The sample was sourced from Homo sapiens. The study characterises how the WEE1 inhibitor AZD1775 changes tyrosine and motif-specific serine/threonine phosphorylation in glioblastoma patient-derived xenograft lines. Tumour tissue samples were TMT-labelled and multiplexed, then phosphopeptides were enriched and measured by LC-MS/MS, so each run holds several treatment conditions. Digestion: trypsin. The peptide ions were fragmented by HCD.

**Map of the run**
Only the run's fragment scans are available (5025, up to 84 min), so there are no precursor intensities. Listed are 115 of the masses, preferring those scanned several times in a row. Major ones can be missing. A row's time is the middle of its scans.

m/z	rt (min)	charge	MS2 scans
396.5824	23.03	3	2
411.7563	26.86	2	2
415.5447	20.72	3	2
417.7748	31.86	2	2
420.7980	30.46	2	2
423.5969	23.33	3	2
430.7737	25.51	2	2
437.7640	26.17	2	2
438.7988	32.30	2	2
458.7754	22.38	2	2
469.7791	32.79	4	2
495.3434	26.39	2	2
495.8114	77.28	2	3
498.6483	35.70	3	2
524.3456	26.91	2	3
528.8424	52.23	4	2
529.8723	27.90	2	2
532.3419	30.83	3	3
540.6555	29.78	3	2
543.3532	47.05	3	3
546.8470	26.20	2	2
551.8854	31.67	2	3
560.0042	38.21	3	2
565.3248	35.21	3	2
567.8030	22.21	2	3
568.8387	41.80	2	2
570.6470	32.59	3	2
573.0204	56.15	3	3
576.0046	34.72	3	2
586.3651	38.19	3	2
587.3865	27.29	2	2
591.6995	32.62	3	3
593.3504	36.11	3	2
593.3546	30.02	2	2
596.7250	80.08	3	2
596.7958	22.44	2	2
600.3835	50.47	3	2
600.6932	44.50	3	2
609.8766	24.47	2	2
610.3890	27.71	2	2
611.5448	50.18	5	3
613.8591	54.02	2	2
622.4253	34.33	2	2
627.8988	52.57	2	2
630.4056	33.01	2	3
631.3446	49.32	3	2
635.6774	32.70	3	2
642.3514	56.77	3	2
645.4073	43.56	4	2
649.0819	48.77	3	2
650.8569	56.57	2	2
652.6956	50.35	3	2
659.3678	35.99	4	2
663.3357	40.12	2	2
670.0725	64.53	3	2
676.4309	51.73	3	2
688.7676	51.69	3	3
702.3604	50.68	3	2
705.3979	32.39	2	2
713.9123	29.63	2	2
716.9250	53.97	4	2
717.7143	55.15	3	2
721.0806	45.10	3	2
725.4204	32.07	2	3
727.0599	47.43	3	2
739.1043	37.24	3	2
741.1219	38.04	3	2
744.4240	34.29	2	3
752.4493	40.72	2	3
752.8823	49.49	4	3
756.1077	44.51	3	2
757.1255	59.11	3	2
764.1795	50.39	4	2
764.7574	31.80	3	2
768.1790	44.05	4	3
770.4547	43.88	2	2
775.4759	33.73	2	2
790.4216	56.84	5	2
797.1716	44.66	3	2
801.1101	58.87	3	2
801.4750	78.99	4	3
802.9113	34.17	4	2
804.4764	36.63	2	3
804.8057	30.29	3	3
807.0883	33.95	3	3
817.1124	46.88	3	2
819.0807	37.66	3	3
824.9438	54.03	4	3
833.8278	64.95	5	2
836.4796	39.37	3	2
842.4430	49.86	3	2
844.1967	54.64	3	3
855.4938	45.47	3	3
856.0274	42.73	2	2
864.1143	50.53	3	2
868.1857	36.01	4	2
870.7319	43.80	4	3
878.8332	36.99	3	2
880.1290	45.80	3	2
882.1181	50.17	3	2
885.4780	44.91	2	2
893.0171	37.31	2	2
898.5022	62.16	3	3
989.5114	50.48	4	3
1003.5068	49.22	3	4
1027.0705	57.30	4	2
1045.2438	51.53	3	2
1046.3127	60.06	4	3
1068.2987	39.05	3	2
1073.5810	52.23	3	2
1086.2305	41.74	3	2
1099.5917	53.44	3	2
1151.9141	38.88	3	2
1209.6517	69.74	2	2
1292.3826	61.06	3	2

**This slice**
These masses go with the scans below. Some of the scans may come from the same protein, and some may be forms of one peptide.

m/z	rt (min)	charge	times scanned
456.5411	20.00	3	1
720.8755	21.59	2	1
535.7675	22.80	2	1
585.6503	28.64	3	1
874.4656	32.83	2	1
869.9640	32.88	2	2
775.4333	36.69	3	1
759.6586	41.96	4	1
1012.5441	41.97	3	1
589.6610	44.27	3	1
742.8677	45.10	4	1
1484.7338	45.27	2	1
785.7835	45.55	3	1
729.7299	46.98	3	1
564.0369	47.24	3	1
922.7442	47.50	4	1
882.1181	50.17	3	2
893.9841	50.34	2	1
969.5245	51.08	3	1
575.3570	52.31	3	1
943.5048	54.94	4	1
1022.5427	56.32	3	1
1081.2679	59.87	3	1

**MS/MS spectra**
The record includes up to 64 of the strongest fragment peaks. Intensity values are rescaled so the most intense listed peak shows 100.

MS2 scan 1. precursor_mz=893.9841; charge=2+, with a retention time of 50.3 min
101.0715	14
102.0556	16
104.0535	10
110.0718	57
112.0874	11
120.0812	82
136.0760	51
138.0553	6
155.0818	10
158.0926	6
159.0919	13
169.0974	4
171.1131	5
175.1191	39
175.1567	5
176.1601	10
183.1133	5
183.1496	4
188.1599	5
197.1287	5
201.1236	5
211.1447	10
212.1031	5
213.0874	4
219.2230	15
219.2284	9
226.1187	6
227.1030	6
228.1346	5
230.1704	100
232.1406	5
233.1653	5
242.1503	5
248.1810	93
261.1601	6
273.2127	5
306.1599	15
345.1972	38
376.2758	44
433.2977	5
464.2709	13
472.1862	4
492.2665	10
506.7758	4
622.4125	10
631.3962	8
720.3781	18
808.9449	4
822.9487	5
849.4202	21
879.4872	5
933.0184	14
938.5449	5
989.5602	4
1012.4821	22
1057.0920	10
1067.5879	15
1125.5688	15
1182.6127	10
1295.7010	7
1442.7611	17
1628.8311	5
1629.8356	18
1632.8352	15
Potential peptides:
1. (tmt)-DFLDEYIFLAVGR (0.99)
Source protein: ATP-dependent RNA helicase DDX3X (DDX3X, O00571) (or a close relative)
Peak assignments:
101.0715	14	unknown
102.0556	16	E immonium
104.0535	10	unknown
110.0718	57	unknown
112.0874	11	R-NH3 immonium
120.0812	82	F immonium
136.0760	51	Y immonium
138.0553	6	unknown
155.0818	10	unknown
158.0926	6	y1-NH3
159.0919	13	unknown
169.0974	4	unknown
171.1131	5	unknown
175.1191	39	y1
175.1567	5	unknown
176.1601	10	unknown
183.1133	5	unknown
183.1496	4	unknown
188.1599	5	unknown
197.1287	5	unknown
201.1236	5	unknown
211.1447	10	unknown
212.1031	5	unknown
213.0874	4	unknown
219.2230	15	unknown
219.2284	9	unknown
226.1187	6	unknown
227.1030	6	unknown
228.1346	5	AVG internal
230.1704	100	tag ion
232.1406	5	y2
233.1653	5	unknown
242.1503	5	unknown
248.1810	93	unknown
261.1601	6	unknown
273.2127	5	unknown
306.1599	15	unknown
345.1972	38	b1
376.2758	44	unknown
433.2977	5	unknown
464.2709	13	a2
472.1862	4	unknown
492.2665	10	b2
506.7758	4	unknown
622.4125	10	unknown
631.3962	8	unknown
720.3781	18	b4
808.9449	4	unknown
822.9487	5	unknown
849.4202	21	b5
879.4872	5	unknown
933.0184	14	unknown
938.5449	5	y8
989.5602	4	unknown
1012.4821	22	b6
1057.0920	10	unknown
1067.5879	15	y9
1125.5688	15	b7
1182.6127	10	y10
1295.7010	7	y11
1442.7611	17	y12
1628.8311	5	unknown
1629.8356	18	unknown
1632.8352	15	unknown

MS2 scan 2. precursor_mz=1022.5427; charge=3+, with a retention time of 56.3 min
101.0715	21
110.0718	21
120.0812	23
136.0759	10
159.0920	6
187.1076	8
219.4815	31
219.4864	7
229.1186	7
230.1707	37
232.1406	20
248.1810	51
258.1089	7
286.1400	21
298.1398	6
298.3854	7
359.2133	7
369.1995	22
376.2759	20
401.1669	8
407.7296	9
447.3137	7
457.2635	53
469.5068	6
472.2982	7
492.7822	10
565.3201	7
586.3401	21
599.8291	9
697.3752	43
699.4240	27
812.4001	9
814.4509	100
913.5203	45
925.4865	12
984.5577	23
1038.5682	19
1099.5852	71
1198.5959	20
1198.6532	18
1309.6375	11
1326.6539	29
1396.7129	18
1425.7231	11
Potential peptides:
1. (tmt)-ELNIDVADVESLLVQC(cam)ILDNTIHGR (0.99)
Source protein: COP9 signalosome complex subunit 2 (COPS2, P61201)
Peak assignments:
101.0715	21	Q immonium
110.0718	21	H immonium
120.0812	23	unknown
136.0759	10	unknown
159.0920	6	unknown
187.1076	8	unknown
219.4815	31	unknown
219.4864	7	unknown
229.1186	7	ID internal
230.1707	37	tag ion
232.1406	20	y2
248.1810	51	unknown
258.1089	7	unknown
286.1400	21	DVA internal
298.1398	6	unknown
298.3854	7	unknown
359.2133	7	b1
369.1995	22	y3
376.2759	20	unknown
401.1669	8	DVAD internal
407.7296	9	unknown
447.3137	7	unknown
457.2635	53	unknown
469.5068	6	unknown
472.2982	7	b2
492.7822	10	unknown
565.3201	7	y5-H2O
586.3401	21	b3
599.8291	9	unknown
697.3752	43	y6
699.4240	27	b4
812.4001	9	y7
814.4509	100	b5
913.5203	45	b6
925.4865	12	y8
984.5577	23	b7
1038.5682	19	y9
1099.5852	71	b8
1198.5959	20	y10
1198.6532	18	b9
1309.6375	11	y11-NH3
1326.6539	29	y11
1396.7129	18	b11-H2O
1425.7231	11	y12

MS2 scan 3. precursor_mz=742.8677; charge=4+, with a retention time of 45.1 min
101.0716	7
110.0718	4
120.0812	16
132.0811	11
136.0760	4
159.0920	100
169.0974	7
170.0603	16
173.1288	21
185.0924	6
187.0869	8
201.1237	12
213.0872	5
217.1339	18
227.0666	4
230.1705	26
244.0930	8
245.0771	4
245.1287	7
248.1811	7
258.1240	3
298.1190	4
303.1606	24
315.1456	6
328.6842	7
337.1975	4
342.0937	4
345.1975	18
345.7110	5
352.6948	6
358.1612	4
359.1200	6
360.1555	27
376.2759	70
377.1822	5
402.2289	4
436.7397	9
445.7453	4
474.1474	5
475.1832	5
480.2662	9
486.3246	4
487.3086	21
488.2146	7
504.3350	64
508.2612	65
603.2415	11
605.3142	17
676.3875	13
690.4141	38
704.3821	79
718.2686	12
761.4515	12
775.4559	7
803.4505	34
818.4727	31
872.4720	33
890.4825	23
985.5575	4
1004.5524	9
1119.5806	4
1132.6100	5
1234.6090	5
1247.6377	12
Potential peptides:
1. (tmt)-DYPVVSIEDPFDQDDWGAWQK(tmt) (0.99)
Source protein: Alpha-enolase (ENO1, P06733)
Peak assignments:
101.0716	7	Q immonium
110.0718	4	unknown
120.0812	16	F immonium
132.0811	11	unknown
136.0760	4	Y immonium
159.0920	100	W immonium
169.0974	7	unknown
170.0603	16	unknown
173.1288	21	SI-CO internal
185.0924	6	DP-CO internal
187.0869	8	unknown
201.1237	12	SI internal
213.0872	5	DP internal
217.1339	18	PF-CO internal
227.0666	4	ED-H2O internal
230.1705	26	tag ion
244.0930	8	DQ internal
245.0771	4	ED internal
245.1287	7	PF internal
248.1811	7	unknown
258.1240	3	AW internal
298.1190	4	unknown
303.1606	24	unknown
315.1456	6	WQ internal
328.6842	7	unknown
337.1975	4	y3-NH3^2
342.0937	4	unknown
345.1975	18	b1
345.7110	5	y3^2
352.6948	6	unknown
358.1612	4	IED internal
359.1200	6	DQD internal
360.1555	27	DPF internal
376.2759	70	y1
377.1822	5	unknown
402.2289	4	unknown
436.7397	9	unknown
445.7453	4	unknown
474.1474	5	DQDD internal
475.1832	5	DPFD internal
480.2662	9	a2
486.3246	4	y2-H2O
487.3086	21	y2-NH3
488.2146	7	PFDQ internal
504.3350	64	y2
508.2612	65	b2
603.2415	11	PFDQD internal
605.3142	17	b3
676.3875	13	a4
690.4141	38	y3
704.3821	79	b4
718.2686	12	PFDQDD internal
761.4515	12	y4
775.4559	7	a5
803.4505	34	b5
818.4727	31	y5
872.4720	33	b6-H2O
890.4825	23	b6
985.5575	4	b7-H2O
1004.5524	9	y6
1119.5806	4	y7
1132.6100	5	b8
1234.6090	5	y8
1247.6377	12	b9

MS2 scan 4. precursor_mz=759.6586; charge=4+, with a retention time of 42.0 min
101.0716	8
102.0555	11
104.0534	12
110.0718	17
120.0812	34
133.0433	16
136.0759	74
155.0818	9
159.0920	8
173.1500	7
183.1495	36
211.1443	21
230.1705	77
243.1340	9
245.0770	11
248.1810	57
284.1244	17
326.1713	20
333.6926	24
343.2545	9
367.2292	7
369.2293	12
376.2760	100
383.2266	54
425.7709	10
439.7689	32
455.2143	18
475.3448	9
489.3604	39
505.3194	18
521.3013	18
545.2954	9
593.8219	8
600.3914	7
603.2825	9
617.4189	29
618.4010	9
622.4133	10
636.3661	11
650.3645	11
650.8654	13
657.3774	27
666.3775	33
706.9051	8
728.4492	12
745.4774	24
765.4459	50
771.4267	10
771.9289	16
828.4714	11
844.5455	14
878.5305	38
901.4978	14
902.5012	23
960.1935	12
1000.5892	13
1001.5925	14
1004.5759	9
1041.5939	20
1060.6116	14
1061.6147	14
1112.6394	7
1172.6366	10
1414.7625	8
Potential peptides:
1. (tmt)-HGLEVIYMIEPIDEYC(cam)VQQLK(tmt) (0.99)
Source protein: Heat shock protein HSP 90-alpha (HSP90AA1, P07900)
Peak assignments:
101.0716	8	Q immonium
102.0555	11	E immonium
104.0534	12	M immonium
110.0718	17	H immonium
120.0812	34	unknown
133.0433	16	C(cam) immonium
136.0759	74	Y immonium
155.0818	9	unknown
159.0920	8	unknown
173.1500	7	unknown
183.1495	36	PI-CO internal
211.1443	21	PI internal
230.1705	77	tag ion
243.1340	9	LE internal
245.0770	11	DE internal
248.1810	57	unknown
284.1244	17	unknown
326.1713	20	PID internal
333.6926	24	b4^2
343.2545	9	unknown
367.2292	7	b1
369.2293	12	unknown
376.2760	100	y1
383.2266	54	b5^2
425.7709	10	unknown
439.7689	32	b6^2
455.2143	18	EPID internal
475.3448	9	unknown
489.3604	39	y2
505.3194	18	unknown
521.3013	18	b7^2
545.2954	9	unknown
593.8219	8	unknown
600.3914	7	y3-NH3
603.2825	9	unknown
617.4189	29	y3
618.4010	9	unknown
622.4133	10	unknown
636.3661	11	unknown
650.3645	11	unknown
650.8654	13	unknown
657.3774	27	unknown
666.3775	33	b4
706.9051	8	unknown
728.4492	12	y4-NH3
745.4774	24	y4
765.4459	50	b5
771.4267	10	unknown
771.9289	16	unknown
828.4714	11	unknown
844.5455	14	y5
878.5305	38	b6
901.4978	14	unknown
902.5012	23	unknown
960.1935	12	unknown
1000.5892	13	unknown
1001.5925	14	unknown
1004.5759	9	y6
1041.5939	20	b7
1060.6116	14	unknown
1061.6147	14	unknown
1112.6394	7	unknown
1172.6366	10	b8
1414.7625	8	b10

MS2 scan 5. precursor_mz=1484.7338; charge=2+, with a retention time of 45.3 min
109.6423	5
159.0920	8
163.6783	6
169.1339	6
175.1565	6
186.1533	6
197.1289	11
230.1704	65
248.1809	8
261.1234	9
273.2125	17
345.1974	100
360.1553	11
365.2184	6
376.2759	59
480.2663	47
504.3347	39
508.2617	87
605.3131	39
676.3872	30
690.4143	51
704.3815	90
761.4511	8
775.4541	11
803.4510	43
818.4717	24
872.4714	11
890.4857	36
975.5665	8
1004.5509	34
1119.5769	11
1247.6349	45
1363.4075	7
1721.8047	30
Same neutral mass as scan 3, at another charge and at about the same time. The peaks in common include scan 3's b9, y1, y2, y3, y4, y5, y6 and y7.
Potential peptides:
1. (tmt)-DYPVVSIEDPFDQDDWGAWQK(tmt) (0.99)
Source protein: Alpha-enolase (ENO1, P06733)
Peak assignments:
109.6423	5	unknown
159.0920	8	W immonium
163.6783	6	unknown
169.1339	6	PV-CO internal
175.1565	6	unknown
186.1533	6	unknown
197.1289	11	PV internal
230.1704	65	tag ion
248.1809	8	unknown
261.1234	9	YP internal
273.2125	17	unknown
345.1974	100	b1
360.1553	11	DPF internal
365.2184	6	unknown
376.2759	59	y1
480.2663	47	a2
504.3347	39	y2
508.2617	87	b2
605.3131	39	b3
676.3872	30	a4
690.4143	51	y3
704.3815	90	b4
761.4511	8	y4
775.4541	11	a5
803.4510	43	b5
818.4717	24	y5
872.4714	11	b6-H2O
890.4857	36	b6
975.5665	8	unknown
1004.5509	34	y6
1119.5769	11	y7
1247.6349	45	b9
1363.4075	7	unknown
1721.8047	30	y12

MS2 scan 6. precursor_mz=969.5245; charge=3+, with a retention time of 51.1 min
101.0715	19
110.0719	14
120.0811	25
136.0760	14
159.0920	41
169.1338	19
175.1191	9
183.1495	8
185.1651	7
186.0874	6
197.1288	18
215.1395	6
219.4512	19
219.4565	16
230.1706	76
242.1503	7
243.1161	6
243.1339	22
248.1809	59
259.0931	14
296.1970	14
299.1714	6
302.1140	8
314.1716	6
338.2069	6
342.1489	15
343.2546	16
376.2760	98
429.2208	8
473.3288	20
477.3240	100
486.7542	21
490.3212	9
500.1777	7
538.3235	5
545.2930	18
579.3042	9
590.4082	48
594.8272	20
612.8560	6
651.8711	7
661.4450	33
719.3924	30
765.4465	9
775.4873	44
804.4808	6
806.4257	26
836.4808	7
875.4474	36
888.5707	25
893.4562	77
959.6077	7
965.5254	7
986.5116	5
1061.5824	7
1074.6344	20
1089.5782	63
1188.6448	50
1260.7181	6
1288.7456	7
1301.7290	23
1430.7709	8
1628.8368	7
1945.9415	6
Potential peptides:
1. (tmt)-LFNDSSPVVLEESWDALNAITK(tmt) (0.99)
Source protein: Stalled ribosome sensor GCN1 (GCN1, Q92616)
Peak assignments:
101.0715	19	unknown
110.0719	14	unknown
120.0811	25	F immonium
136.0760	14	unknown
159.0920	41	W immonium
169.1338	19	PV-CO internal
175.1191	9	unknown
183.1495	8	unknown
185.1651	7	unknown
186.0874	6	NA internal
197.1288	18	PV internal
215.1395	6	IT internal
219.4512	19	unknown
219.4565	16	unknown
230.1706	76	tag ion
242.1503	7	unknown
243.1161	6	unknown
243.1339	22	LE internal
248.1809	59	unknown
259.0931	14	EE internal
296.1970	14	PVV internal
299.1714	6	ALN internal
302.1140	8	WD internal
314.1716	6	unknown
338.2069	6	unknown
342.1489	15	unknown
343.2546	16	b1
376.2760	98	y1
429.2208	8	unknown
473.3288	20	unknown
477.3240	100	y2
486.7542	21	unknown
490.3212	9	b2
500.1777	7	unknown
538.3235	5	PVVLE internal
545.2930	18	unknown
579.3042	9	unknown
590.4082	48	y3
594.8272	20	unknown
612.8560	6	unknown
651.8711	7	unknown
661.4450	33	y4
719.3924	30	b4
765.4465	9	unknown
775.4873	44	y5
804.4808	6	unknown
806.4257	26	b5
836.4808	7	unknown
875.4474	36	b6-H2O
888.5707	25	y6
893.4562	77	b6
959.6077	7	y7
965.5254	7	unknown
986.5116	5	unknown
1061.5824	7	a8
1074.6344	20	y8
1089.5782	63	b8
1188.6448	50	b9
1260.7181	6	y9
1288.7456	7	unknown
1301.7290	23	b10
1430.7709	8	b11
1628.8368	7	b13-H2O
1945.9415	6	unknown

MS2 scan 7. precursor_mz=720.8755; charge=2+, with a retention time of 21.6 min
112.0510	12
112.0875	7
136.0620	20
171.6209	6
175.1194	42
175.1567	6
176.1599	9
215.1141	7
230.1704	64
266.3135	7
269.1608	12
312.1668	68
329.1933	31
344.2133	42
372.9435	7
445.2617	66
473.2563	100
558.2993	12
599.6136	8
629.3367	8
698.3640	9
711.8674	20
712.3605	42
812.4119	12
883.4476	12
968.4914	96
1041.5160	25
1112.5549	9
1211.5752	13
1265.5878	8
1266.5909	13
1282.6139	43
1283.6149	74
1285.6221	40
Potential peptides:
1. (tmt)-NEPQNATGAPGR (0.99)
Source protein: Ras-related protein Rab-5C (RAB5C, P51148)
Peak assignments:
112.0510	12	unknown
112.0875	7	R-NH3 immonium
136.0620	20	unknown
171.6209	6	unknown
175.1194	42	y1
175.1567	6	unknown
176.1599	9	unknown
215.1141	7	y2-NH3
230.1704	64	tag ion
266.3135	7	unknown
269.1608	12	unknown
312.1668	68	y3-NH3
329.1933	31	y3
344.2133	42	b1
372.9435	7	unknown
445.2617	66	a2
473.2563	100	b2
558.2993	12	y6
599.6136	8	unknown
629.3367	8	y7
698.3640	9	b4
711.8674	20	precursor-H2O^2
712.3605	42	precursor-NH3^2
812.4119	12	b5
883.4476	12	b6
968.4914	96	y10
1041.5160	25	b8
1112.5549	9	b9
1211.5752	13	unknown
1265.5878	8	unknown
1266.5909	13	unknown
1282.6139	43	unknown
1283.6149	74	unknown
1285.6221	40	unknown

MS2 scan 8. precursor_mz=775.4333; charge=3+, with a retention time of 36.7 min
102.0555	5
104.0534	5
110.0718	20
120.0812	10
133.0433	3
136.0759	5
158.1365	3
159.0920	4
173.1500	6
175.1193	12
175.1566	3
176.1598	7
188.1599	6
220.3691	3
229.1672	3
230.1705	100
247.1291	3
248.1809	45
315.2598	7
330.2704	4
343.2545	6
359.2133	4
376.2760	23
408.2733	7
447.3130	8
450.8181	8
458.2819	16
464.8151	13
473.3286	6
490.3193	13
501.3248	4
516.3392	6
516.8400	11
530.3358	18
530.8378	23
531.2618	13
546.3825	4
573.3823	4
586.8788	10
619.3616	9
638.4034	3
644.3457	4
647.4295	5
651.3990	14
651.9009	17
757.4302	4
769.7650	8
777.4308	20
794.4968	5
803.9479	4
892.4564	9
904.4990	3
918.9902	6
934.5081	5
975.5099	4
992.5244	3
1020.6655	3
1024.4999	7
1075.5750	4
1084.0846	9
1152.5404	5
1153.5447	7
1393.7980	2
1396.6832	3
Potential peptides:
1. (tmt)-IDK(tmt)LMIEMDGTENK(tmt) (0.99)
Source protein: Alpha-enolase (ENO1, P06733)
Peak assignments:
102.0555	5	E immonium
104.0534	5	M immonium
110.0718	20	unknown
120.0812	10	unknown
133.0433	3	unknown
136.0759	5	unknown
158.1365	3	unknown
159.0920	4	unknown
173.1500	6	unknown
175.1193	12	unknown
175.1566	3	unknown
176.1598	7	unknown
188.1599	6	unknown
220.3691	3	unknown
229.1672	3	unknown
230.1705	100	tag ion
247.1291	3	unknown
248.1809	45	unknown
315.2598	7	a1
330.2704	4	unknown
343.2545	6	b1
359.2133	4	unknown
376.2760	23	y1
408.2733	7	b3^2
447.3130	8	unknown
450.8181	8	unknown
458.2819	16	b2
464.8151	13	b4^2
473.3286	6	unknown
490.3193	13	y2
501.3248	4	unknown
516.3392	6	unknown
516.8400	11	unknown
530.3358	18	b5^2
530.8378	23	b5^2 13C
531.2618	13	unknown
546.3825	4	unknown
573.3823	4	unknown
586.8788	10	b6^2
619.3616	9	y3
638.4034	3	unknown
644.3457	4	unknown
647.4295	5	unknown
651.3990	14	b7^2
651.9009	17	b7^2 13C
757.4302	4	unknown
769.7650	8	unknown
777.4308	20	y5
794.4968	5	unknown
803.9479	4	unknown
892.4564	9	y6
904.4990	3	unknown
918.9902	6	unknown
934.5081	5	unknown
975.5099	4	unknown
992.5244	3	unknown
1020.6655	3	unknown
1024.4999	7	unknown
1075.5750	4	unknown
1084.0846	9	unknown
1152.5404	5	y8
1153.5447	7	y8 13C
1393.7980	2	unknown
1396.6832	3	unknown

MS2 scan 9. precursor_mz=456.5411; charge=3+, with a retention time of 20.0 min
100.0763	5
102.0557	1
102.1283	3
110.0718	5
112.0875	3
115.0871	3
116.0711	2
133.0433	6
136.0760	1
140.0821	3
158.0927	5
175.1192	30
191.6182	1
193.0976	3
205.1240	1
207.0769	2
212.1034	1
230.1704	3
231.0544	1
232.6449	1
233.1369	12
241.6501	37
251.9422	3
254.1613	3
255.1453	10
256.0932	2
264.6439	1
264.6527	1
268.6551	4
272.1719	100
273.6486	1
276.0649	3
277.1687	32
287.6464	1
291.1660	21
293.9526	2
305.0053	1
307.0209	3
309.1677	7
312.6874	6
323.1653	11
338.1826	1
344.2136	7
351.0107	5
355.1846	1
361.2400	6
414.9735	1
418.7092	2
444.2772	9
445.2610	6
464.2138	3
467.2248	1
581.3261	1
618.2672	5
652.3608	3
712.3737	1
Potential peptides: none found

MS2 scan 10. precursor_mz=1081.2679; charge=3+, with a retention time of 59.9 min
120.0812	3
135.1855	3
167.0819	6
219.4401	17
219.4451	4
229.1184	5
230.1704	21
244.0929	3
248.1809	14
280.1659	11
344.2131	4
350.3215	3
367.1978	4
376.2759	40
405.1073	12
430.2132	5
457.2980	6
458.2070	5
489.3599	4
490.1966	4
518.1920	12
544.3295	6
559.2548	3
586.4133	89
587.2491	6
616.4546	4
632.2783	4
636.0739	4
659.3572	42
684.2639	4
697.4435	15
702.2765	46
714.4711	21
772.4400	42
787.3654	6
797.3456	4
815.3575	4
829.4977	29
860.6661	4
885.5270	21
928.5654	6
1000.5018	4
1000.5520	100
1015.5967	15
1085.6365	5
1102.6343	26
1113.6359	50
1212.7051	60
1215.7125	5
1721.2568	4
Potential peptides:
1. (tmt)-NLSDLIDLVPSLC(cam)EDLLSSVDQPLK(tmt) (0.99)
Source protein: F-actin-capping protein subunit beta (CAPZB, P47756)
Peak assignments:
120.0812	3	unknown
135.1855	3	unknown
167.0819	6	unknown
219.4401	17	unknown
219.4451	4	unknown
229.1184	5	DL internal
230.1704	21	tag ion
244.0929	3	DQ internal
248.1809	14	unknown
280.1659	11	unknown
344.2131	4	b1
350.3215	3	unknown
367.1978	4	unknown
376.2759	40	y1
405.1073	12	C(cam)ED internal
430.2132	5	unknown
457.2980	6	b2
458.2070	5	PSLC(cam) internal
489.3599	4	y2
490.1966	4	SLC(cam)E internal
518.1920	12	LC(cam)ED internal
544.3295	6	b3
559.2548	3	unknown
586.4133	89	y3
587.2491	6	PSLC(cam)E internal
616.4546	4	unknown
632.2783	4	unknown
636.0739	4	unknown
659.3572	42	b4
684.2639	4	unknown
697.4435	15	y4-NH3
702.2765	46	PSLC(cam)ED internal
714.4711	21	y4
772.4400	42	b5
787.3654	6	unknown
797.3456	4	unknown
815.3575	4	unknown
829.4977	29	y5
860.6661	4	unknown
885.5270	21	b6
928.5654	6	y6
1000.5018	4	unknown
1000.5520	100	b7
1015.5967	15	y7
1085.6365	5	a8
1102.6343	26	y8
1113.6359	50	b8
1212.7051	60	b9
1215.7125	5	y9
1721.2568	4	unknown

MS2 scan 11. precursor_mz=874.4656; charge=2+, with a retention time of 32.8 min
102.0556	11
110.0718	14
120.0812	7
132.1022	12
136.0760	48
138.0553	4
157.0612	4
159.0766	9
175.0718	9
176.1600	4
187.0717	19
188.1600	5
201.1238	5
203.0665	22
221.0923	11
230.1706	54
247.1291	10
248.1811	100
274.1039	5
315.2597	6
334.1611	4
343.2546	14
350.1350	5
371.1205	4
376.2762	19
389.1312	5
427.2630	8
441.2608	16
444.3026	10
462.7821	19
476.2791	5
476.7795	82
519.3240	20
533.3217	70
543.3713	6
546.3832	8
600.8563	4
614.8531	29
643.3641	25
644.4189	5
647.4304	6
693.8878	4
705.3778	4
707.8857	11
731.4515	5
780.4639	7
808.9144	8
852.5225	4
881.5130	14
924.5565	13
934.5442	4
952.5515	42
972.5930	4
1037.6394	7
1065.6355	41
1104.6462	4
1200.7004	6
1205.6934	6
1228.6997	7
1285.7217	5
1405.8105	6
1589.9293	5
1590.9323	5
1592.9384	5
Potential peptides: unknown
Seems to contain ions of: (tmt)-LTVTSLQETGLK(tmt), charge 2, m/z 874.54; its peaks: y1 376.2762, b2 444.3026, b3 543.3713, y3 546.3832, b4 644.4189, y4 647.4304, b5 731.4515, b7 972.5930, y8 1104.6462, y9 1205.6934, y11 1405.8105

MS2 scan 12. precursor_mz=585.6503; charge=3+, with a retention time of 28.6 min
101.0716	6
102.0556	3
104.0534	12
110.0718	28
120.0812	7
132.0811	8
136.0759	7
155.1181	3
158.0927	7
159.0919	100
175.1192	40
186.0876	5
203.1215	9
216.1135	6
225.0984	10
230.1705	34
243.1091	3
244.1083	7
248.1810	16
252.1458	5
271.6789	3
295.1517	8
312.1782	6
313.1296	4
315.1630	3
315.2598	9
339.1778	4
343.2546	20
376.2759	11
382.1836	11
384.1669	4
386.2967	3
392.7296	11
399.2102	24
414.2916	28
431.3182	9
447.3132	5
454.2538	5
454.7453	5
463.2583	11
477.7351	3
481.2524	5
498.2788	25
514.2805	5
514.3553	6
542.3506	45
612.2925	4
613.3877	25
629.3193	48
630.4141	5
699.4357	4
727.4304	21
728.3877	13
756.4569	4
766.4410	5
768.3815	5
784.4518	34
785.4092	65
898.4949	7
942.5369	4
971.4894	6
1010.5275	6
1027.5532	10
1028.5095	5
Potential peptides:
1. (tmt)-LAQANGWGVMVSHR (0.99)
Source protein: Alpha-enolase (ENO1, P06733)
Peak assignments:
101.0716	6	Q immonium
102.0556	3	unknown
104.0534	12	M immonium
110.0718	28	H immonium
120.0812	7	unknown
132.0811	8	unknown
136.0759	7	unknown
155.1181	3	unknown
158.0927	7	y1-NH3
159.0919	100	W immonium
175.1192	40	y1
186.0876	5	AN internal
203.1215	9	unknown
216.1135	6	GW-CO internal
225.0984	10	SH internal
230.1705	34	tag ion
243.1091	3	ANG internal
244.1083	7	GW internal
248.1810	16	unknown
252.1458	5	unknown
271.6789	3	unknown
295.1517	8	y2-NH3
312.1782	6	y2
313.1296	4	unknown
315.1630	3	y5^2
315.2598	9	a1
339.1778	4	unknown
343.2546	20	b1
376.2759	11	unknown
382.1836	11	y3-NH3
384.1669	4	unknown
386.2967	3	a2
392.7296	11	unknown
399.2102	24	y3
414.2916	28	b2
431.3182	9	unknown
447.3132	5	unknown
454.2538	5	unknown
454.7453	5	unknown
463.2583	11	unknown
477.7351	3	y8-NH3^2
481.2524	5	y4-NH3
498.2788	25	y4
514.2805	5	unknown
514.3553	6	a3
542.3506	45	b3
612.2925	4	y5-NH3
613.3877	25	b4
629.3193	48	y5
630.4141	5	unknown
699.4357	4	a5
727.4304	21	b5
728.3877	13	y6
756.4569	4	a6
766.4410	5	b6-H2O
768.3815	5	y7-NH3
784.4518	34	b6
785.4092	65	y7
898.4949	7	unknown
942.5369	4	unknown
971.4894	6	y8
1010.5275	6	b8-NH3
1027.5532	10	b8
1028.5095	5	y9

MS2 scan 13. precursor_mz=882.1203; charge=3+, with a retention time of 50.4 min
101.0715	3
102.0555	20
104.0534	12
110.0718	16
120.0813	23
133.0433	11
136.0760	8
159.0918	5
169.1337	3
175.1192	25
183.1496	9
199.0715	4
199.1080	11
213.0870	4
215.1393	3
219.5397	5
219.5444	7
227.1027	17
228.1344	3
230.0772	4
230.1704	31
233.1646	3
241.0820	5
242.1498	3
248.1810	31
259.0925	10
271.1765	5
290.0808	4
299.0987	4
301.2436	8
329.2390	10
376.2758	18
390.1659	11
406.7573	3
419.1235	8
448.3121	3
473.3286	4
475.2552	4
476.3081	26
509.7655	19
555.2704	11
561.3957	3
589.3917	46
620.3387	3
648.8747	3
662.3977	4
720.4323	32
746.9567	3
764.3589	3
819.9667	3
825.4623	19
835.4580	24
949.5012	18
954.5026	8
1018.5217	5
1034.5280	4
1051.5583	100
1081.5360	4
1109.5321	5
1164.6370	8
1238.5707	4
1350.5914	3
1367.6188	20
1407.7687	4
Potential peptides:
1. (tmt)-VFIMDNC(cam)EELIPEYLNFIR (0.99)
Source protein: Heat shock protein HSP 90-alpha (HSP90AA1, P07900)
Peak assignments:
101.0715	3	unknown
102.0555	20	E immonium
104.0534	12	M immonium
110.0718	16	unknown
120.0813	23	F immonium
133.0433	11	C(cam) immonium
136.0760	8	Y immonium
159.0918	5	unknown
169.1337	3	unknown
175.1192	25	y1
183.1496	9	unknown
199.0715	4	unknown
199.1080	11	PE-CO internal
213.0870	4	unknown
215.1393	3	unknown
219.5397	5	unknown
219.5444	7	unknown
227.1027	17	PE internal
228.1344	3	LN internal
230.0772	4	DN internal
230.1704	31	tag ion
233.1646	3	unknown
241.0820	5	EE-H2O internal
242.1498	3	unknown
248.1810	31	unknown
259.0925	10	EE internal
271.1765	5	y2-NH3
290.0808	4	C(cam)E internal
299.0987	4	unknown
301.2436	8	a1
329.2390	10	b1
376.2758	18	unknown
390.1659	11	PEY internal
406.7573	3	unknown
419.1235	8	C(cam)EE internal
448.3121	3	a2
473.3286	4	unknown
475.2552	4	unknown
476.3081	26	b2
509.7655	19	unknown
555.2704	11	unknown
561.3957	3	a3
589.3917	46	b3
620.3387	3	unknown
648.8747	3	unknown
662.3977	4	y5
720.4323	32	b4
746.9567	3	unknown
764.3589	3	PEYLNF internal
819.9667	3	unknown
825.4623	19	y6
835.4580	24	b5
949.5012	18	b6
954.5026	8	y7
1018.5217	5	unknown
1034.5280	4	y8-NH3
1051.5583	100	y8
1081.5360	4	a7
1109.5321	5	b7
1164.6370	8	y9
1238.5707	4	b8
1350.5914	3	b9-NH3
1367.6188	20	b9
1407.7687	4	unknown

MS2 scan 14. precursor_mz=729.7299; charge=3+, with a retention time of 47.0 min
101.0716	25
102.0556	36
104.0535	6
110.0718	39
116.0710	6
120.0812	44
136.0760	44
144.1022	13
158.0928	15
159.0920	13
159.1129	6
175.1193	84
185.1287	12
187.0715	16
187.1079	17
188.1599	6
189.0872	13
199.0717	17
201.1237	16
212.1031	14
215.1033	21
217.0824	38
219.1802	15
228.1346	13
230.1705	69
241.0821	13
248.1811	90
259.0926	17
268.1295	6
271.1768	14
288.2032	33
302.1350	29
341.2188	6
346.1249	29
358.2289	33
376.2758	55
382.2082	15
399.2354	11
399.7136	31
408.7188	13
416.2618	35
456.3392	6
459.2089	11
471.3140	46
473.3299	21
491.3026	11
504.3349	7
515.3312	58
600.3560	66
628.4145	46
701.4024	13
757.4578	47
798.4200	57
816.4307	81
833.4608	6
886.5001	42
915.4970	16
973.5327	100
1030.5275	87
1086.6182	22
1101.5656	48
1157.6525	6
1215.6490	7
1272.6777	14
Potential peptides:
1. (tmt)-QLEESVDALSEELVQLR (0.99)
Source protein: Kinesin-1 heavy chain (KIF5B, P33176)
Peak assignments:
101.0716	25	Q immonium
102.0556	36	E immonium
104.0535	6	unknown
110.0718	39	unknown
116.0710	6	unknown
120.0812	44	unknown
136.0760	44	unknown
144.1022	13	unknown
158.0928	15	y1-NH3
159.0920	13	unknown
159.1129	6	SV-CO internal
175.1193	84	y1
185.1287	12	AL internal
187.0715	16	DA internal
187.1079	17	SV internal
188.1599	6	unknown
189.0872	13	ES-CO internal
199.0717	17	ES-H2O internal
201.1237	16	LS internal
212.1031	14	unknown
215.1033	21	VD internal
217.0824	38	ES internal
219.1802	15	unknown
228.1346	13	VQ internal
230.1705	69	tag ion
241.0821	13	EE-H2O internal
248.1811	90	unknown
259.0926	17	EE internal
268.1295	6	unknown
271.1768	14	y2-NH3
288.2032	33	y2
302.1350	29	SVD internal
341.2188	6	LVQ internal
346.1249	29	EES internal
358.2289	33	b1
376.2758	55	unknown
382.2082	15	unknown
399.2354	11	y3-NH3
399.7136	31	unknown
408.7188	13	unknown
416.2618	35	y3
456.3392	6	unknown
459.2089	11	LEES internal
471.3140	46	b2
473.3299	21	unknown
491.3026	11	unknown
504.3349	7	unknown
515.3312	58	y4
600.3560	66	b3
628.4145	46	y5
701.4024	13	unknown
757.4578	47	y6
798.4200	57	b5-H2O
816.4307	81	b5
833.4608	6	unknown
886.5001	42	y7
915.4970	16	b6
973.5327	100	y8
1030.5275	87	b7
1086.6182	22	y9
1101.5656	48	b8
1157.6525	6	y10
1215.6490	7	unknown
1272.6777	14	y11

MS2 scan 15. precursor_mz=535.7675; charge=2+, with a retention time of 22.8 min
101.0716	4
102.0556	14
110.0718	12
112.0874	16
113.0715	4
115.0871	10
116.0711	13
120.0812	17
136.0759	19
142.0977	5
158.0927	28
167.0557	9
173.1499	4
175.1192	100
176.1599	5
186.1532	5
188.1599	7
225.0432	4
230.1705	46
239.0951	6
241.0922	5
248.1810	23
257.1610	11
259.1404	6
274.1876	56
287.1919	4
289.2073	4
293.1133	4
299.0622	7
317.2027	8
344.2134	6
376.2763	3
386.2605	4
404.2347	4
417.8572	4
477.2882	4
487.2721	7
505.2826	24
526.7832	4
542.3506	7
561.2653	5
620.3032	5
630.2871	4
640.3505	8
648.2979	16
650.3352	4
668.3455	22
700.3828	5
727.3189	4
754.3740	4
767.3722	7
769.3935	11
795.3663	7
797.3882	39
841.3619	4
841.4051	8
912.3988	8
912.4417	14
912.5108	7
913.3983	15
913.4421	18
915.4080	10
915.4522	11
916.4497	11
Potential peptides:
1. (tmt)-NC(cam)GSFTR (0.98)
Source protein: ATP-citrate synthase (ACLY, P53396)
Peak assignments:
101.0716	4	unknown
102.0556	14	unknown
110.0718	12	unknown
112.0874	16	R-NH3 immonium
113.0715	4	unknown
115.0871	10	unknown
116.0711	13	unknown
120.0812	17	F immonium
136.0759	19	unknown
142.0977	5	unknown
158.0927	28	y1-NH3
167.0557	9	unknown
173.1499	4	unknown
175.1192	100	y1
176.1599	5	unknown
186.1532	5	unknown
188.1599	7	unknown
225.0432	4	unknown
230.1705	46	tag ion
239.0951	6	unknown
241.0922	5	unknown
248.1810	23	unknown
257.1610	11	unknown
259.1404	6	y2-NH3
274.1876	56	unknown
287.1919	4	unknown
289.2073	4	unknown
293.1133	4	unknown
299.0622	7	unknown
317.2027	8	unknown
344.2134	6	b1
376.2763	3	unknown
386.2605	4	unknown
404.2347	4	unknown
417.8572	4	unknown
477.2882	4	unknown
487.2721	7	unknown
505.2826	24	unknown
526.7832	4	unknown
542.3506	7	unknown
561.2653	5	b3
620.3032	5	a4
630.2871	4	b4-H2O
640.3505	8	unknown
648.2979	16	b4
650.3352	4	unknown
668.3455	22	unknown
700.3828	5	unknown
727.3189	4	y6
754.3740	4	unknown
767.3722	7	a5
769.3935	11	unknown
795.3663	7	b5
797.3882	39	unknown
841.3619	4	unknown
841.4051	8	unknown
912.3988	8	unknown
912.4417	14	unknown
912.5108	7	unknown
913.3983	15	unknown
913.4421	18	unknown
915.4080	10	unknown
915.4522	11	unknown
916.4497	11	unknown

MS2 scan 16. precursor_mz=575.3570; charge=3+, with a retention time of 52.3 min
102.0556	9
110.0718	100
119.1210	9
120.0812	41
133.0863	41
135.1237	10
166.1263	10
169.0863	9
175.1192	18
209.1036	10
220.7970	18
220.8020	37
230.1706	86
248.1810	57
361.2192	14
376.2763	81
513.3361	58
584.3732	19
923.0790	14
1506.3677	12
Potential peptides: no reliable match

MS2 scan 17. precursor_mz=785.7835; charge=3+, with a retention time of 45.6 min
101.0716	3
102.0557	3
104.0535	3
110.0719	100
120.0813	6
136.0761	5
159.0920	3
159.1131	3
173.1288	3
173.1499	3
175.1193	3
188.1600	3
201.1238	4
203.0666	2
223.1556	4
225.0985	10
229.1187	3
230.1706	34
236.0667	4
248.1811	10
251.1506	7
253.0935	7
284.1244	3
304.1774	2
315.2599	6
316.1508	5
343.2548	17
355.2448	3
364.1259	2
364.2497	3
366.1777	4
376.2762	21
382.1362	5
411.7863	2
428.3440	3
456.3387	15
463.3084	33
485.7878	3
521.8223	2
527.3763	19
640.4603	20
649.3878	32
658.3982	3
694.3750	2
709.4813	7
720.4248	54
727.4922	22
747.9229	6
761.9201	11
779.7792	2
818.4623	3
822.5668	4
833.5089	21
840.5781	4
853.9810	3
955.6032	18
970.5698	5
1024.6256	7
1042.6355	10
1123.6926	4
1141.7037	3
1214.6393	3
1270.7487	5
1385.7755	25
Potential peptides:
1. (tmt)-LIALSIDSVEDHLAWSK(tmt) (0.99)
Source protein: Peroxiredoxin-6 (PRDX6, P30041)
Peak assignments:
101.0716	3	unknown
102.0557	3	E immonium
104.0535	3	unknown
110.0719	100	H immonium
120.0813	6	unknown
136.0761	5	unknown
159.0920	3	W immonium
159.1131	3	unknown
173.1288	3	LS-CO internal
173.1499	3	unknown
175.1193	3	unknown
188.1600	3	unknown
201.1238	4	LS internal
203.0666	2	DS internal
223.1556	4	y2-H2O^2
225.0985	10	DH-CO internal
229.1187	3	ID internal
230.1706	34	tag ion
236.0667	4	unknown
248.1811	10	unknown
251.1506	7	HL internal
253.0935	7	DH internal
284.1244	3	unknown
304.1774	2	unknown
315.2599	6	a1
316.1508	5	SID internal
343.2548	17	b1
355.2448	3	unknown
364.1259	2	EDH-H2O internal
364.2497	3	unknown
366.1777	4	DHL internal
376.2762	21	y1
382.1362	5	EDH internal
411.7863	2	unknown
428.3440	3	a2
456.3387	15	b2
463.3084	33	y2
485.7878	3	y6^2
521.8223	2	unknown
527.3763	19	b3
640.4603	20	b4
649.3878	32	y3
658.3982	3	unknown
694.3750	2	unknown
709.4813	7	b5-H2O
720.4248	54	y4
727.4922	22	b5
747.9229	6	unknown
761.9201	11	b12^2
779.7792	2	precursor-H2O^3
818.4623	3	b13^2
822.5668	4	b6-H2O
833.5089	21	y5
840.5781	4	b6
853.9810	3	b14^2
955.6032	18	b7
970.5698	5	y6
1024.6256	7	b8-H2O
1042.6355	10	b8
1123.6926	4	b9-H2O
1141.7037	3	b9
1214.6393	3	y8
1270.7487	5	b10
1385.7755	25	b11

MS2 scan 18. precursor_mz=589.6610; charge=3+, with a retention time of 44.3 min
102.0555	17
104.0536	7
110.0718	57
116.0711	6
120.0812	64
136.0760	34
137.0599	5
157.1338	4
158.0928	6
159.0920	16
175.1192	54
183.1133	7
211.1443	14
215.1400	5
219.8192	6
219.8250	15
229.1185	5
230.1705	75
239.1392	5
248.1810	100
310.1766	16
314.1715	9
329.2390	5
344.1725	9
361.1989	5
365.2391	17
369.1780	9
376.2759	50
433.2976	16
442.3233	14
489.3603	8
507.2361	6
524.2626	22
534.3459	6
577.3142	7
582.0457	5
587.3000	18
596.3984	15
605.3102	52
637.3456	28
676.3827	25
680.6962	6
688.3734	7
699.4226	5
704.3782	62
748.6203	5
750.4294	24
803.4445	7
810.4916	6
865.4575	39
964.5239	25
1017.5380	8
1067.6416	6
Potential peptides:
1. (tmt)-GSSGSVVVDLLYWR (0.99)
Source protein: Isoform B of Reticulon-4 (RTN4, Q9NQC3-2)
Peak assignments:
102.0555	17	unknown
104.0536	7	unknown
110.0718	57	unknown
116.0711	6	unknown
120.0812	64	unknown
136.0760	34	Y immonium
137.0599	5	unknown
157.1338	4	unknown
158.0928	6	y1-NH3
159.0920	16	W immonium
175.1192	54	y1
183.1133	7	unknown
211.1443	14	unknown
215.1400	5	unknown
219.8192	6	unknown
219.8250	15	unknown
229.1185	5	DL internal
230.1705	75	tag ion
239.1392	5	unknown
248.1810	100	unknown
310.1766	16	unknown
314.1715	9	VVD internal
329.2390	5	unknown
344.1725	9	y2-NH3
361.1989	5	y2
365.2391	17	unknown
369.1780	9	unknown
376.2759	50	unknown
433.2976	16	unknown
442.3233	14	unknown
489.3603	8	unknown
507.2361	6	y3-NH3
524.2626	22	y3
534.3459	6	unknown
577.3142	7	a5
582.0457	5	unknown
587.3000	18	b5-H2O
596.3984	15	unknown
605.3102	52	b5
637.3456	28	y4
676.3827	25	a6
680.6962	6	unknown
688.3734	7	y12-H2O^2
699.4226	5	unknown
704.3782	62	b6
748.6203	5	unknown
750.4294	24	y5
803.4445	7	b7
810.4916	6	unknown
865.4575	39	y6
964.5239	25	y7
1017.5380	8	b9
1067.6416	6	unknown

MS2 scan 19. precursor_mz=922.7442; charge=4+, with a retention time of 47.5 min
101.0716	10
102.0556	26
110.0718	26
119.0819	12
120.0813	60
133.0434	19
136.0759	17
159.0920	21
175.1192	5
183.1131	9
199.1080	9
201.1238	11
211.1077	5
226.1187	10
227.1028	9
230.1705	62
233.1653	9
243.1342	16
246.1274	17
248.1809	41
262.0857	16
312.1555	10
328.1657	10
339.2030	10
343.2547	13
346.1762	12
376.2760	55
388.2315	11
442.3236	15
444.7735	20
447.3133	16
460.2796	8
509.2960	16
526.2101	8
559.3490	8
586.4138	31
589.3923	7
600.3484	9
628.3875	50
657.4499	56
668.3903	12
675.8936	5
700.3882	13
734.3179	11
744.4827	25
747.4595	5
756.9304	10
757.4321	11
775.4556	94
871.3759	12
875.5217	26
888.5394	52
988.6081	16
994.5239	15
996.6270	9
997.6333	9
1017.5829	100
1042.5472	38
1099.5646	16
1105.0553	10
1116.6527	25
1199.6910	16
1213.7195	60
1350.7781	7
Potential peptides:
1. (tmt)-LVGEFLEVTC(cam)INPTFIC(cam)DHPQIMSPLAK(tmt) (0.99)
Source protein: Lysine--tRNA ligase (KARS1, Q15046)
Peak assignments:
101.0716	10	Q immonium
102.0556	26	E immonium
110.0718	26	H immonium
119.0819	12	unknown
120.0813	60	F immonium
133.0434	19	C(cam) immonium
136.0759	17	unknown
159.0920	21	unknown
175.1192	5	unknown
183.1131	9	VT-H2O internal
199.1080	9	PT internal
201.1238	11	VT internal
211.1077	5	unknown
226.1187	10	PQ internal
227.1028	9	unknown
230.1705	62	tag ion
233.1653	9	unknown
243.1342	16	LE internal
246.1274	17	unknown
248.1809	41	unknown
262.0857	16	TC(cam) internal
312.1555	10	unknown
328.1657	10	PTF-H2O internal
339.2030	10	PQI internal
343.2547	13	b1
346.1762	12	PTF internal
376.2760	55	y1
388.2315	11	unknown
442.3236	15	b2
444.7735	20	unknown
447.3133	16	y2
460.2796	8	unknown
509.2960	16	unknown
526.2101	8	IC(cam)DH internal
559.3490	8	unknown
586.4138	31	unknown
589.3923	7	unknown
600.3484	9	unknown
628.3875	50	b4
657.4499	56	y4
668.3903	12	unknown
675.8936	5	y10^2
700.3882	13	unknown
734.3179	11	PTFIC(cam)D internal
744.4827	25	y5
747.4595	5	a5
756.9304	10	unknown
757.4321	11	unknown
775.4556	94	b5
871.3759	12	unknown
875.5217	26	y6
888.5394	52	b6
988.6081	16	y7
994.5239	15	unknown
996.6270	9	unknown
997.6333	9	unknown
1017.5829	100	b7
1042.5472	38	y16^2
1099.5646	16	y17^2
1105.0553	10	unknown
1116.6527	25	b8
1199.6910	16	b9-H2O
1213.7195	60	y9
1350.7781	7	y10

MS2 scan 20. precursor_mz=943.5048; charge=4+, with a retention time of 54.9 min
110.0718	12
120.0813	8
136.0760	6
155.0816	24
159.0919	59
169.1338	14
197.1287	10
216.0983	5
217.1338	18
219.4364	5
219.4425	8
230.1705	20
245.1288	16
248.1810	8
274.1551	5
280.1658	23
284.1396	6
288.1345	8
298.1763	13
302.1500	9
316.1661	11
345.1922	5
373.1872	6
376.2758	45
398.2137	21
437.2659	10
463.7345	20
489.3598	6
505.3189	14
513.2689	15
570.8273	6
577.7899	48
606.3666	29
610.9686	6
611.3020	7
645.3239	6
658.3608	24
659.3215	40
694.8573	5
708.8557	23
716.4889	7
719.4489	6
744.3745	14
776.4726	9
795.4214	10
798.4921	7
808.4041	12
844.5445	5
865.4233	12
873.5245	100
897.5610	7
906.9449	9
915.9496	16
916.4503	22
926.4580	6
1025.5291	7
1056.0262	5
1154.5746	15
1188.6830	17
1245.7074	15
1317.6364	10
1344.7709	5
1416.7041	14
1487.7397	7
Potential peptides:
1. (tmt)-EALDHMVEYVAQNTPVTWLVGPFAPGITEK(tmt) (0.99)
Source protein: Perilipin-3 (PLIN3, O60664)
Peak assignments:
110.0718	12	H immonium
120.0813	8	F immonium
136.0760	6	Y immonium
155.0816	24	GP internal
159.0919	59	W immonium
169.1338	14	PV-CO internal
197.1287	10	PV internal
216.0983	5	NT internal
217.1338	18	PF-CO internal
219.4364	5	unknown
219.4425	8	unknown
230.1705	20	tag ion
245.1288	16	PF internal
248.1810	8	unknown
274.1551	5	unknown
280.1658	23	TPV-H2O internal
284.1396	6	unknown
288.1345	8	TW internal
298.1763	13	TPV internal
302.1500	9	GPF internal
316.1661	11	PFA internal
345.1922	5	unknown
373.1872	6	GPFA internal
376.2758	45	y1
398.2137	21	b5^2
437.2659	10	y6^2
463.7345	20	b6^2
489.3598	6	unknown
505.3189	14	y2
513.2689	15	b7^2
570.8273	6	unknown
577.7899	48	b8^2
606.3666	29	y3
610.9686	6	unknown
611.3020	7	unknown
645.3239	6	unknown
658.3608	24	b4
659.3215	40	b9^2
694.8573	5	unknown
708.8557	23	b10^2
716.4889	7	unknown
719.4489	6	y4
744.3745	14	b11^2
776.4726	9	y5
795.4214	10	b5
798.4921	7	unknown
808.4041	12	b12^2
844.5445	5	unknown
865.4233	12	b13^2
873.5245	100	y6
897.5610	7	unknown
906.9449	9	b14-H2O^2
915.9496	16	b14^2
916.4503	22	b14^2 13C
926.4580	6	b6
1025.5291	7	b7
1056.0262	5	b17-NH3^2
1154.5746	15	b8
1188.6830	17	y9
1245.7074	15	y10
1317.6364	10	b9
1344.7709	5	y11
1416.7041	14	b10
1487.7397	7	b11

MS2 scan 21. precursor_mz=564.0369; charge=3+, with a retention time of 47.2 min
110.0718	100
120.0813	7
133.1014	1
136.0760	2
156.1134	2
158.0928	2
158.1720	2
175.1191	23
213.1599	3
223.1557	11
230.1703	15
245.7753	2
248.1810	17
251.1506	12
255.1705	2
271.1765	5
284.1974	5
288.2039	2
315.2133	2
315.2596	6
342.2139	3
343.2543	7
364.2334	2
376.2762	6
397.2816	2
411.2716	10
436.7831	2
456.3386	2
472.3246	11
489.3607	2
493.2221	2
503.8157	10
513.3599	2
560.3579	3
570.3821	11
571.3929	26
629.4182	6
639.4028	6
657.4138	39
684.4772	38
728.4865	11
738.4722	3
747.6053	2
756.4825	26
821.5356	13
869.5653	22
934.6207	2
Potential peptides:
1. (tmt)-ILGGSVLHLVLALR (0.99)
Source protein: Ubiquitin-like protein NEDD8 (NEDD8, Q15843)
Peak assignments:
110.0718	100	H immonium
120.0813	7	unknown
133.1014	1	unknown
136.0760	2	unknown
156.1134	2	unknown
158.0928	2	y1-NH3
158.1720	2	unknown
175.1191	23	y1
213.1599	3	VL internal
223.1557	11	LH-CO internal
230.1703	15	tag ion
245.7753	2	unknown
248.1810	17	unknown
251.1506	12	LH internal
255.1705	2	unknown
271.1765	5	y2-NH3
284.1974	5	VLA internal
288.2039	2	y2
315.2133	2	unknown
315.2596	6	a1
342.2139	3	y3-NH3
343.2543	7	b1
364.2334	2	LHL internal
376.2762	6	unknown
397.2816	2	LVLA internal
411.2716	10	y7^2
436.7831	2	unknown
456.3386	2	b2
472.3246	11	y4
489.3607	2	unknown
493.2221	2	unknown
503.8157	10	b8^2
513.3599	2	b3
560.3579	3	b9^2
570.3821	11	b4
571.3929	26	y5
629.4182	6	a5
639.4028	6	b5-H2O
657.4138	39	b5
684.4772	38	y6
728.4865	11	a6
738.4722	3	b6-H2O
747.6053	2	unknown
756.4825	26	b6
821.5356	13	y7
869.5653	22	b7
934.6207	2	y8

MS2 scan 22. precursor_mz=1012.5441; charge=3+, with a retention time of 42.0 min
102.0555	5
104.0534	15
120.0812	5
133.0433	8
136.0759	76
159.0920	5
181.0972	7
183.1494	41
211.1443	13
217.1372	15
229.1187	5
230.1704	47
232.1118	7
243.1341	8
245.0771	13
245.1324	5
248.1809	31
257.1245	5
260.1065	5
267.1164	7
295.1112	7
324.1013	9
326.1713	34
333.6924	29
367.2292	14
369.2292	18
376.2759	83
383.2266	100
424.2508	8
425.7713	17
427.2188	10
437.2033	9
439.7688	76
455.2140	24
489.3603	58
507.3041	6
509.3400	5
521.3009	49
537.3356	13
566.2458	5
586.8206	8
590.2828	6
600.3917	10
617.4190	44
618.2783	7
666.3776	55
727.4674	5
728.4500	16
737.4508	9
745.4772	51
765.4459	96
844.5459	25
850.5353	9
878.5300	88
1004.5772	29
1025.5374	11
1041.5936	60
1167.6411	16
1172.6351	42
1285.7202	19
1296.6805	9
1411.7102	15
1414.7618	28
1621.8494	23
The same neutral mass as scan 4, in a different charge state and at about the same time. The peaks in common include that scan's b8, b10, y1, y2, y3, y4, y5 and y6.
Potential peptides:
1. (tmt)-HGLEVIYMIEPIDEYC(cam)VQQLK(tmt) (0.99)
Source protein: Heat shock protein HSP 90-alpha (HSP90AA1, P07900)
Peak assignments:
102.0555	5	E immonium
104.0534	15	M immonium
120.0812	5	unknown
133.0433	8	C(cam) immonium
136.0759	76	Y immonium
159.0920	5	unknown
181.0972	7	unknown
183.1494	41	PI-CO internal
211.1443	13	PI internal
217.1372	15	MI-CO internal
229.1187	5	EV internal
230.1704	47	tag ion
232.1118	7	C(cam)V-CO internal
243.1341	8	LE internal
245.0771	13	DE internal
245.1324	5	MI internal
248.1809	31	unknown
257.1245	5	QQ internal
260.1065	5	C(cam)V internal
267.1164	7	YM-CO internal
295.1112	7	YM internal
324.1013	9	YC(cam) internal
326.1713	34	PID internal
333.6924	29	b4^2
367.2292	14	b1
369.2292	18	unknown
376.2759	83	y1
383.2266	100	b5^2
424.2508	8	b2
425.7713	17	unknown
427.2188	10	unknown
437.2033	9	unknown
439.7688	76	b6^2
455.2140	24	EPID internal
489.3603	58	y2
507.3041	6	unknown
509.3400	5	a3
521.3009	49	b7^2
537.3356	13	b3
566.2458	5	unknown
586.8206	8	b8^2
590.2828	6	unknown
600.3917	10	y3-NH3
617.4190	44	y3
618.2783	7	PIDEY internal
666.3776	55	b4
727.4674	5	y4-H2O
728.4500	16	y4-NH3
737.4508	9	a5
745.4772	51	y4
765.4459	96	b5
844.5459	25	y5
850.5353	9	a6
878.5300	88	b6
1004.5772	29	y6
1025.5374	11	unknown
1041.5936	60	b7
1167.6411	16	y7
1172.6351	42	b8
1285.7202	19	b9
1296.6805	9	y8
1411.7102	15	y9
1414.7618	28	b10
1621.8494	23	y11

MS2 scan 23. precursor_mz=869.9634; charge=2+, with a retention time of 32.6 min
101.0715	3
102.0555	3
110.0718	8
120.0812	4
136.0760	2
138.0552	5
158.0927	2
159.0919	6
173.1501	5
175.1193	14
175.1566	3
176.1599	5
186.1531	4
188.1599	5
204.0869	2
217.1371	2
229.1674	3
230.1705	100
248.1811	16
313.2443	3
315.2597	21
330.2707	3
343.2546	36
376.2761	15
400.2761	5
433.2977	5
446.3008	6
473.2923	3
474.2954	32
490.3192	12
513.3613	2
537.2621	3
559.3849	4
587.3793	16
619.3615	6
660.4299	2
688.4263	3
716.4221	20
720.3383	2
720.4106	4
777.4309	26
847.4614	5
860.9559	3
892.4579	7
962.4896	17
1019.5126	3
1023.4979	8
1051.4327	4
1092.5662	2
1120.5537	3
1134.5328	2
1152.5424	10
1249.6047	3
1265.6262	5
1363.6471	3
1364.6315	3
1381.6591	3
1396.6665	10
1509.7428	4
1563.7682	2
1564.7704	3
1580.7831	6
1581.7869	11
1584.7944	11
Against scan 8, the neutral mass is about 585.37 Da lighter. The peaks in common include that scan's b1, y1, y2, y3, y5, y6 and y8.
Potential peptides:
1. (tmt)-LMIEMDGTENK(tmt) (0.99)
Source protein: Alpha-enolase (ENO1, P06733)
Peak assignments:
101.0715	3	unknown
102.0555	3	E immonium
110.0718	8	unknown
120.0812	4	unknown
136.0760	2	unknown
138.0552	5	unknown
158.0927	2	unknown
159.0919	6	unknown
173.1501	5	unknown
175.1193	14	unknown
175.1566	3	unknown
176.1599	5	unknown
186.1531	4	unknown
188.1599	5	unknown
204.0869	2	unknown
217.1371	2	unknown
229.1674	3	unknown
230.1705	100	tag ion
248.1811	16	unknown
313.2443	3	unknown
315.2597	21	a1
330.2707	3	unknown
343.2546	36	b1
376.2761	15	y1
400.2761	5	unknown
433.2977	5	unknown
446.3008	6	a2
473.2923	3	y2-NH3
474.2954	32	b2
490.3192	12	y2
513.3613	2	unknown
537.2621	3	unknown
559.3849	4	a3
587.3793	16	b3
619.3615	6	y3
660.4299	2	unknown
688.4263	3	a4
716.4221	20	b4
720.3383	2	unknown
720.4106	4	y4
777.4309	26	y5
847.4614	5	b5
860.9559	3	precursor-H2O^2
892.4579	7	y6
962.4896	17	b6
1019.5126	3	b7
1023.4979	8	y7
1051.4327	4	unknown
1092.5662	2	a8
1120.5537	3	b8
1134.5328	2	y8-H2O
1152.5424	10	y8
1249.6047	3	b9
1265.6262	5	y9
1363.6471	3	b10
1364.6315	3	unknown
1381.6591	3	unknown
1396.6665	10	y10
1509.7428	4	unknown
1563.7682	2	unknown
1564.7704	3	unknown
1580.7831	6	unknown
1581.7869	11	unknown
1584.7944	11	unknown

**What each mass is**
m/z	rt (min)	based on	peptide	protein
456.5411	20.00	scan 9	unlabelled	-
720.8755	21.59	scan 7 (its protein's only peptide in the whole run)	(tmt)-NEPQNATGAPGR	RAB5C (rests on one peptide)
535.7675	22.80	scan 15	(tmt)-NC(cam)GSFTR	ACLY
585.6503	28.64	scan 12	(tmt)-LAQANGWGVMVSHR	ENO1
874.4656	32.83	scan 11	unlabelled	-
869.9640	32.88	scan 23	(tmt)-LMIEMDGTENK(tmt)	ENO1
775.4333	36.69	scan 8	(tmt)-IDK(tmt)LMIEMDGTENK(tmt)	ENO1
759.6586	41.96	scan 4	(tmt)-HGLEVIYMIEPIDEYC(cam)VQQLK(tmt)	HSP90AA1
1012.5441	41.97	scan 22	(tmt)-HGLEVIYMIEPIDEYC(cam)VQQLK(tmt)	HSP90AA1
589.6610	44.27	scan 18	(tmt)-GSSGSVVVDLLYWR	RTN4
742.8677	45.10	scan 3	(tmt)-DYPVVSIEDPFDQDDWGAWQK(tmt)	ENO1
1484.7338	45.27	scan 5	(tmt)-DYPVVSIEDPFDQDDWGAWQK(tmt)	ENO1
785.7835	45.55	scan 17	(tmt)-LIALSIDSVEDHLAWSK(tmt)	PRDX6
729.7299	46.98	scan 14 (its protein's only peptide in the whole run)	(tmt)-QLEESVDALSEELVQLR	KIF5B (rests on one peptide)
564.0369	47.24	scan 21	(tmt)-ILGGSVLHLVLALR	NEDD8
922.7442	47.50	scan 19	(tmt)-LVGEFLEVTC(cam)INPTFIC(cam)DHPQIMSPLAK(tmt)	KARS1
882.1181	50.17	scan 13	(tmt)-VFIMDNC(cam)EELIPEYLNFIR	HSP90AA1
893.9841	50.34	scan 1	(tmt)-DFLDEYIFLAVGR	DDX3X (or a close relative)
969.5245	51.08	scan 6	(tmt)-LFNDSSPVVLEESWDALNAITK(tmt)	GCN1
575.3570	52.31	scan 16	unlabelled	-
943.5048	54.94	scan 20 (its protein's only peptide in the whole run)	(tmt)-EALDHMVEYVAQNTPVTWLVGPFAPGITEK(tmt)	PLIN3 (rests on one peptide)
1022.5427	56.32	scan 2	(tmt)-ELNIDVADVESLLVQC(cam)ILDNTIHGR	COPS2
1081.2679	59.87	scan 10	(tmt)-NLSDLIDLVPSLC(cam)EDLLSSVDQPLK(tmt)	CAPZB

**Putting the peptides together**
- Scans 3, 5, 8, 12 and 23: 4 peptides of Alpha-enolase (ENO1, P06733). These scans cover residues 90-103, 286-306 and 359-372 of its 434 residues.
- Scans 4, 13 and 22: 2 peptides of Heat shock protein HSP 90-alpha (HSP90AA1, P07900). These scans cover residues 368-386 and 514-534 of its 732 residues.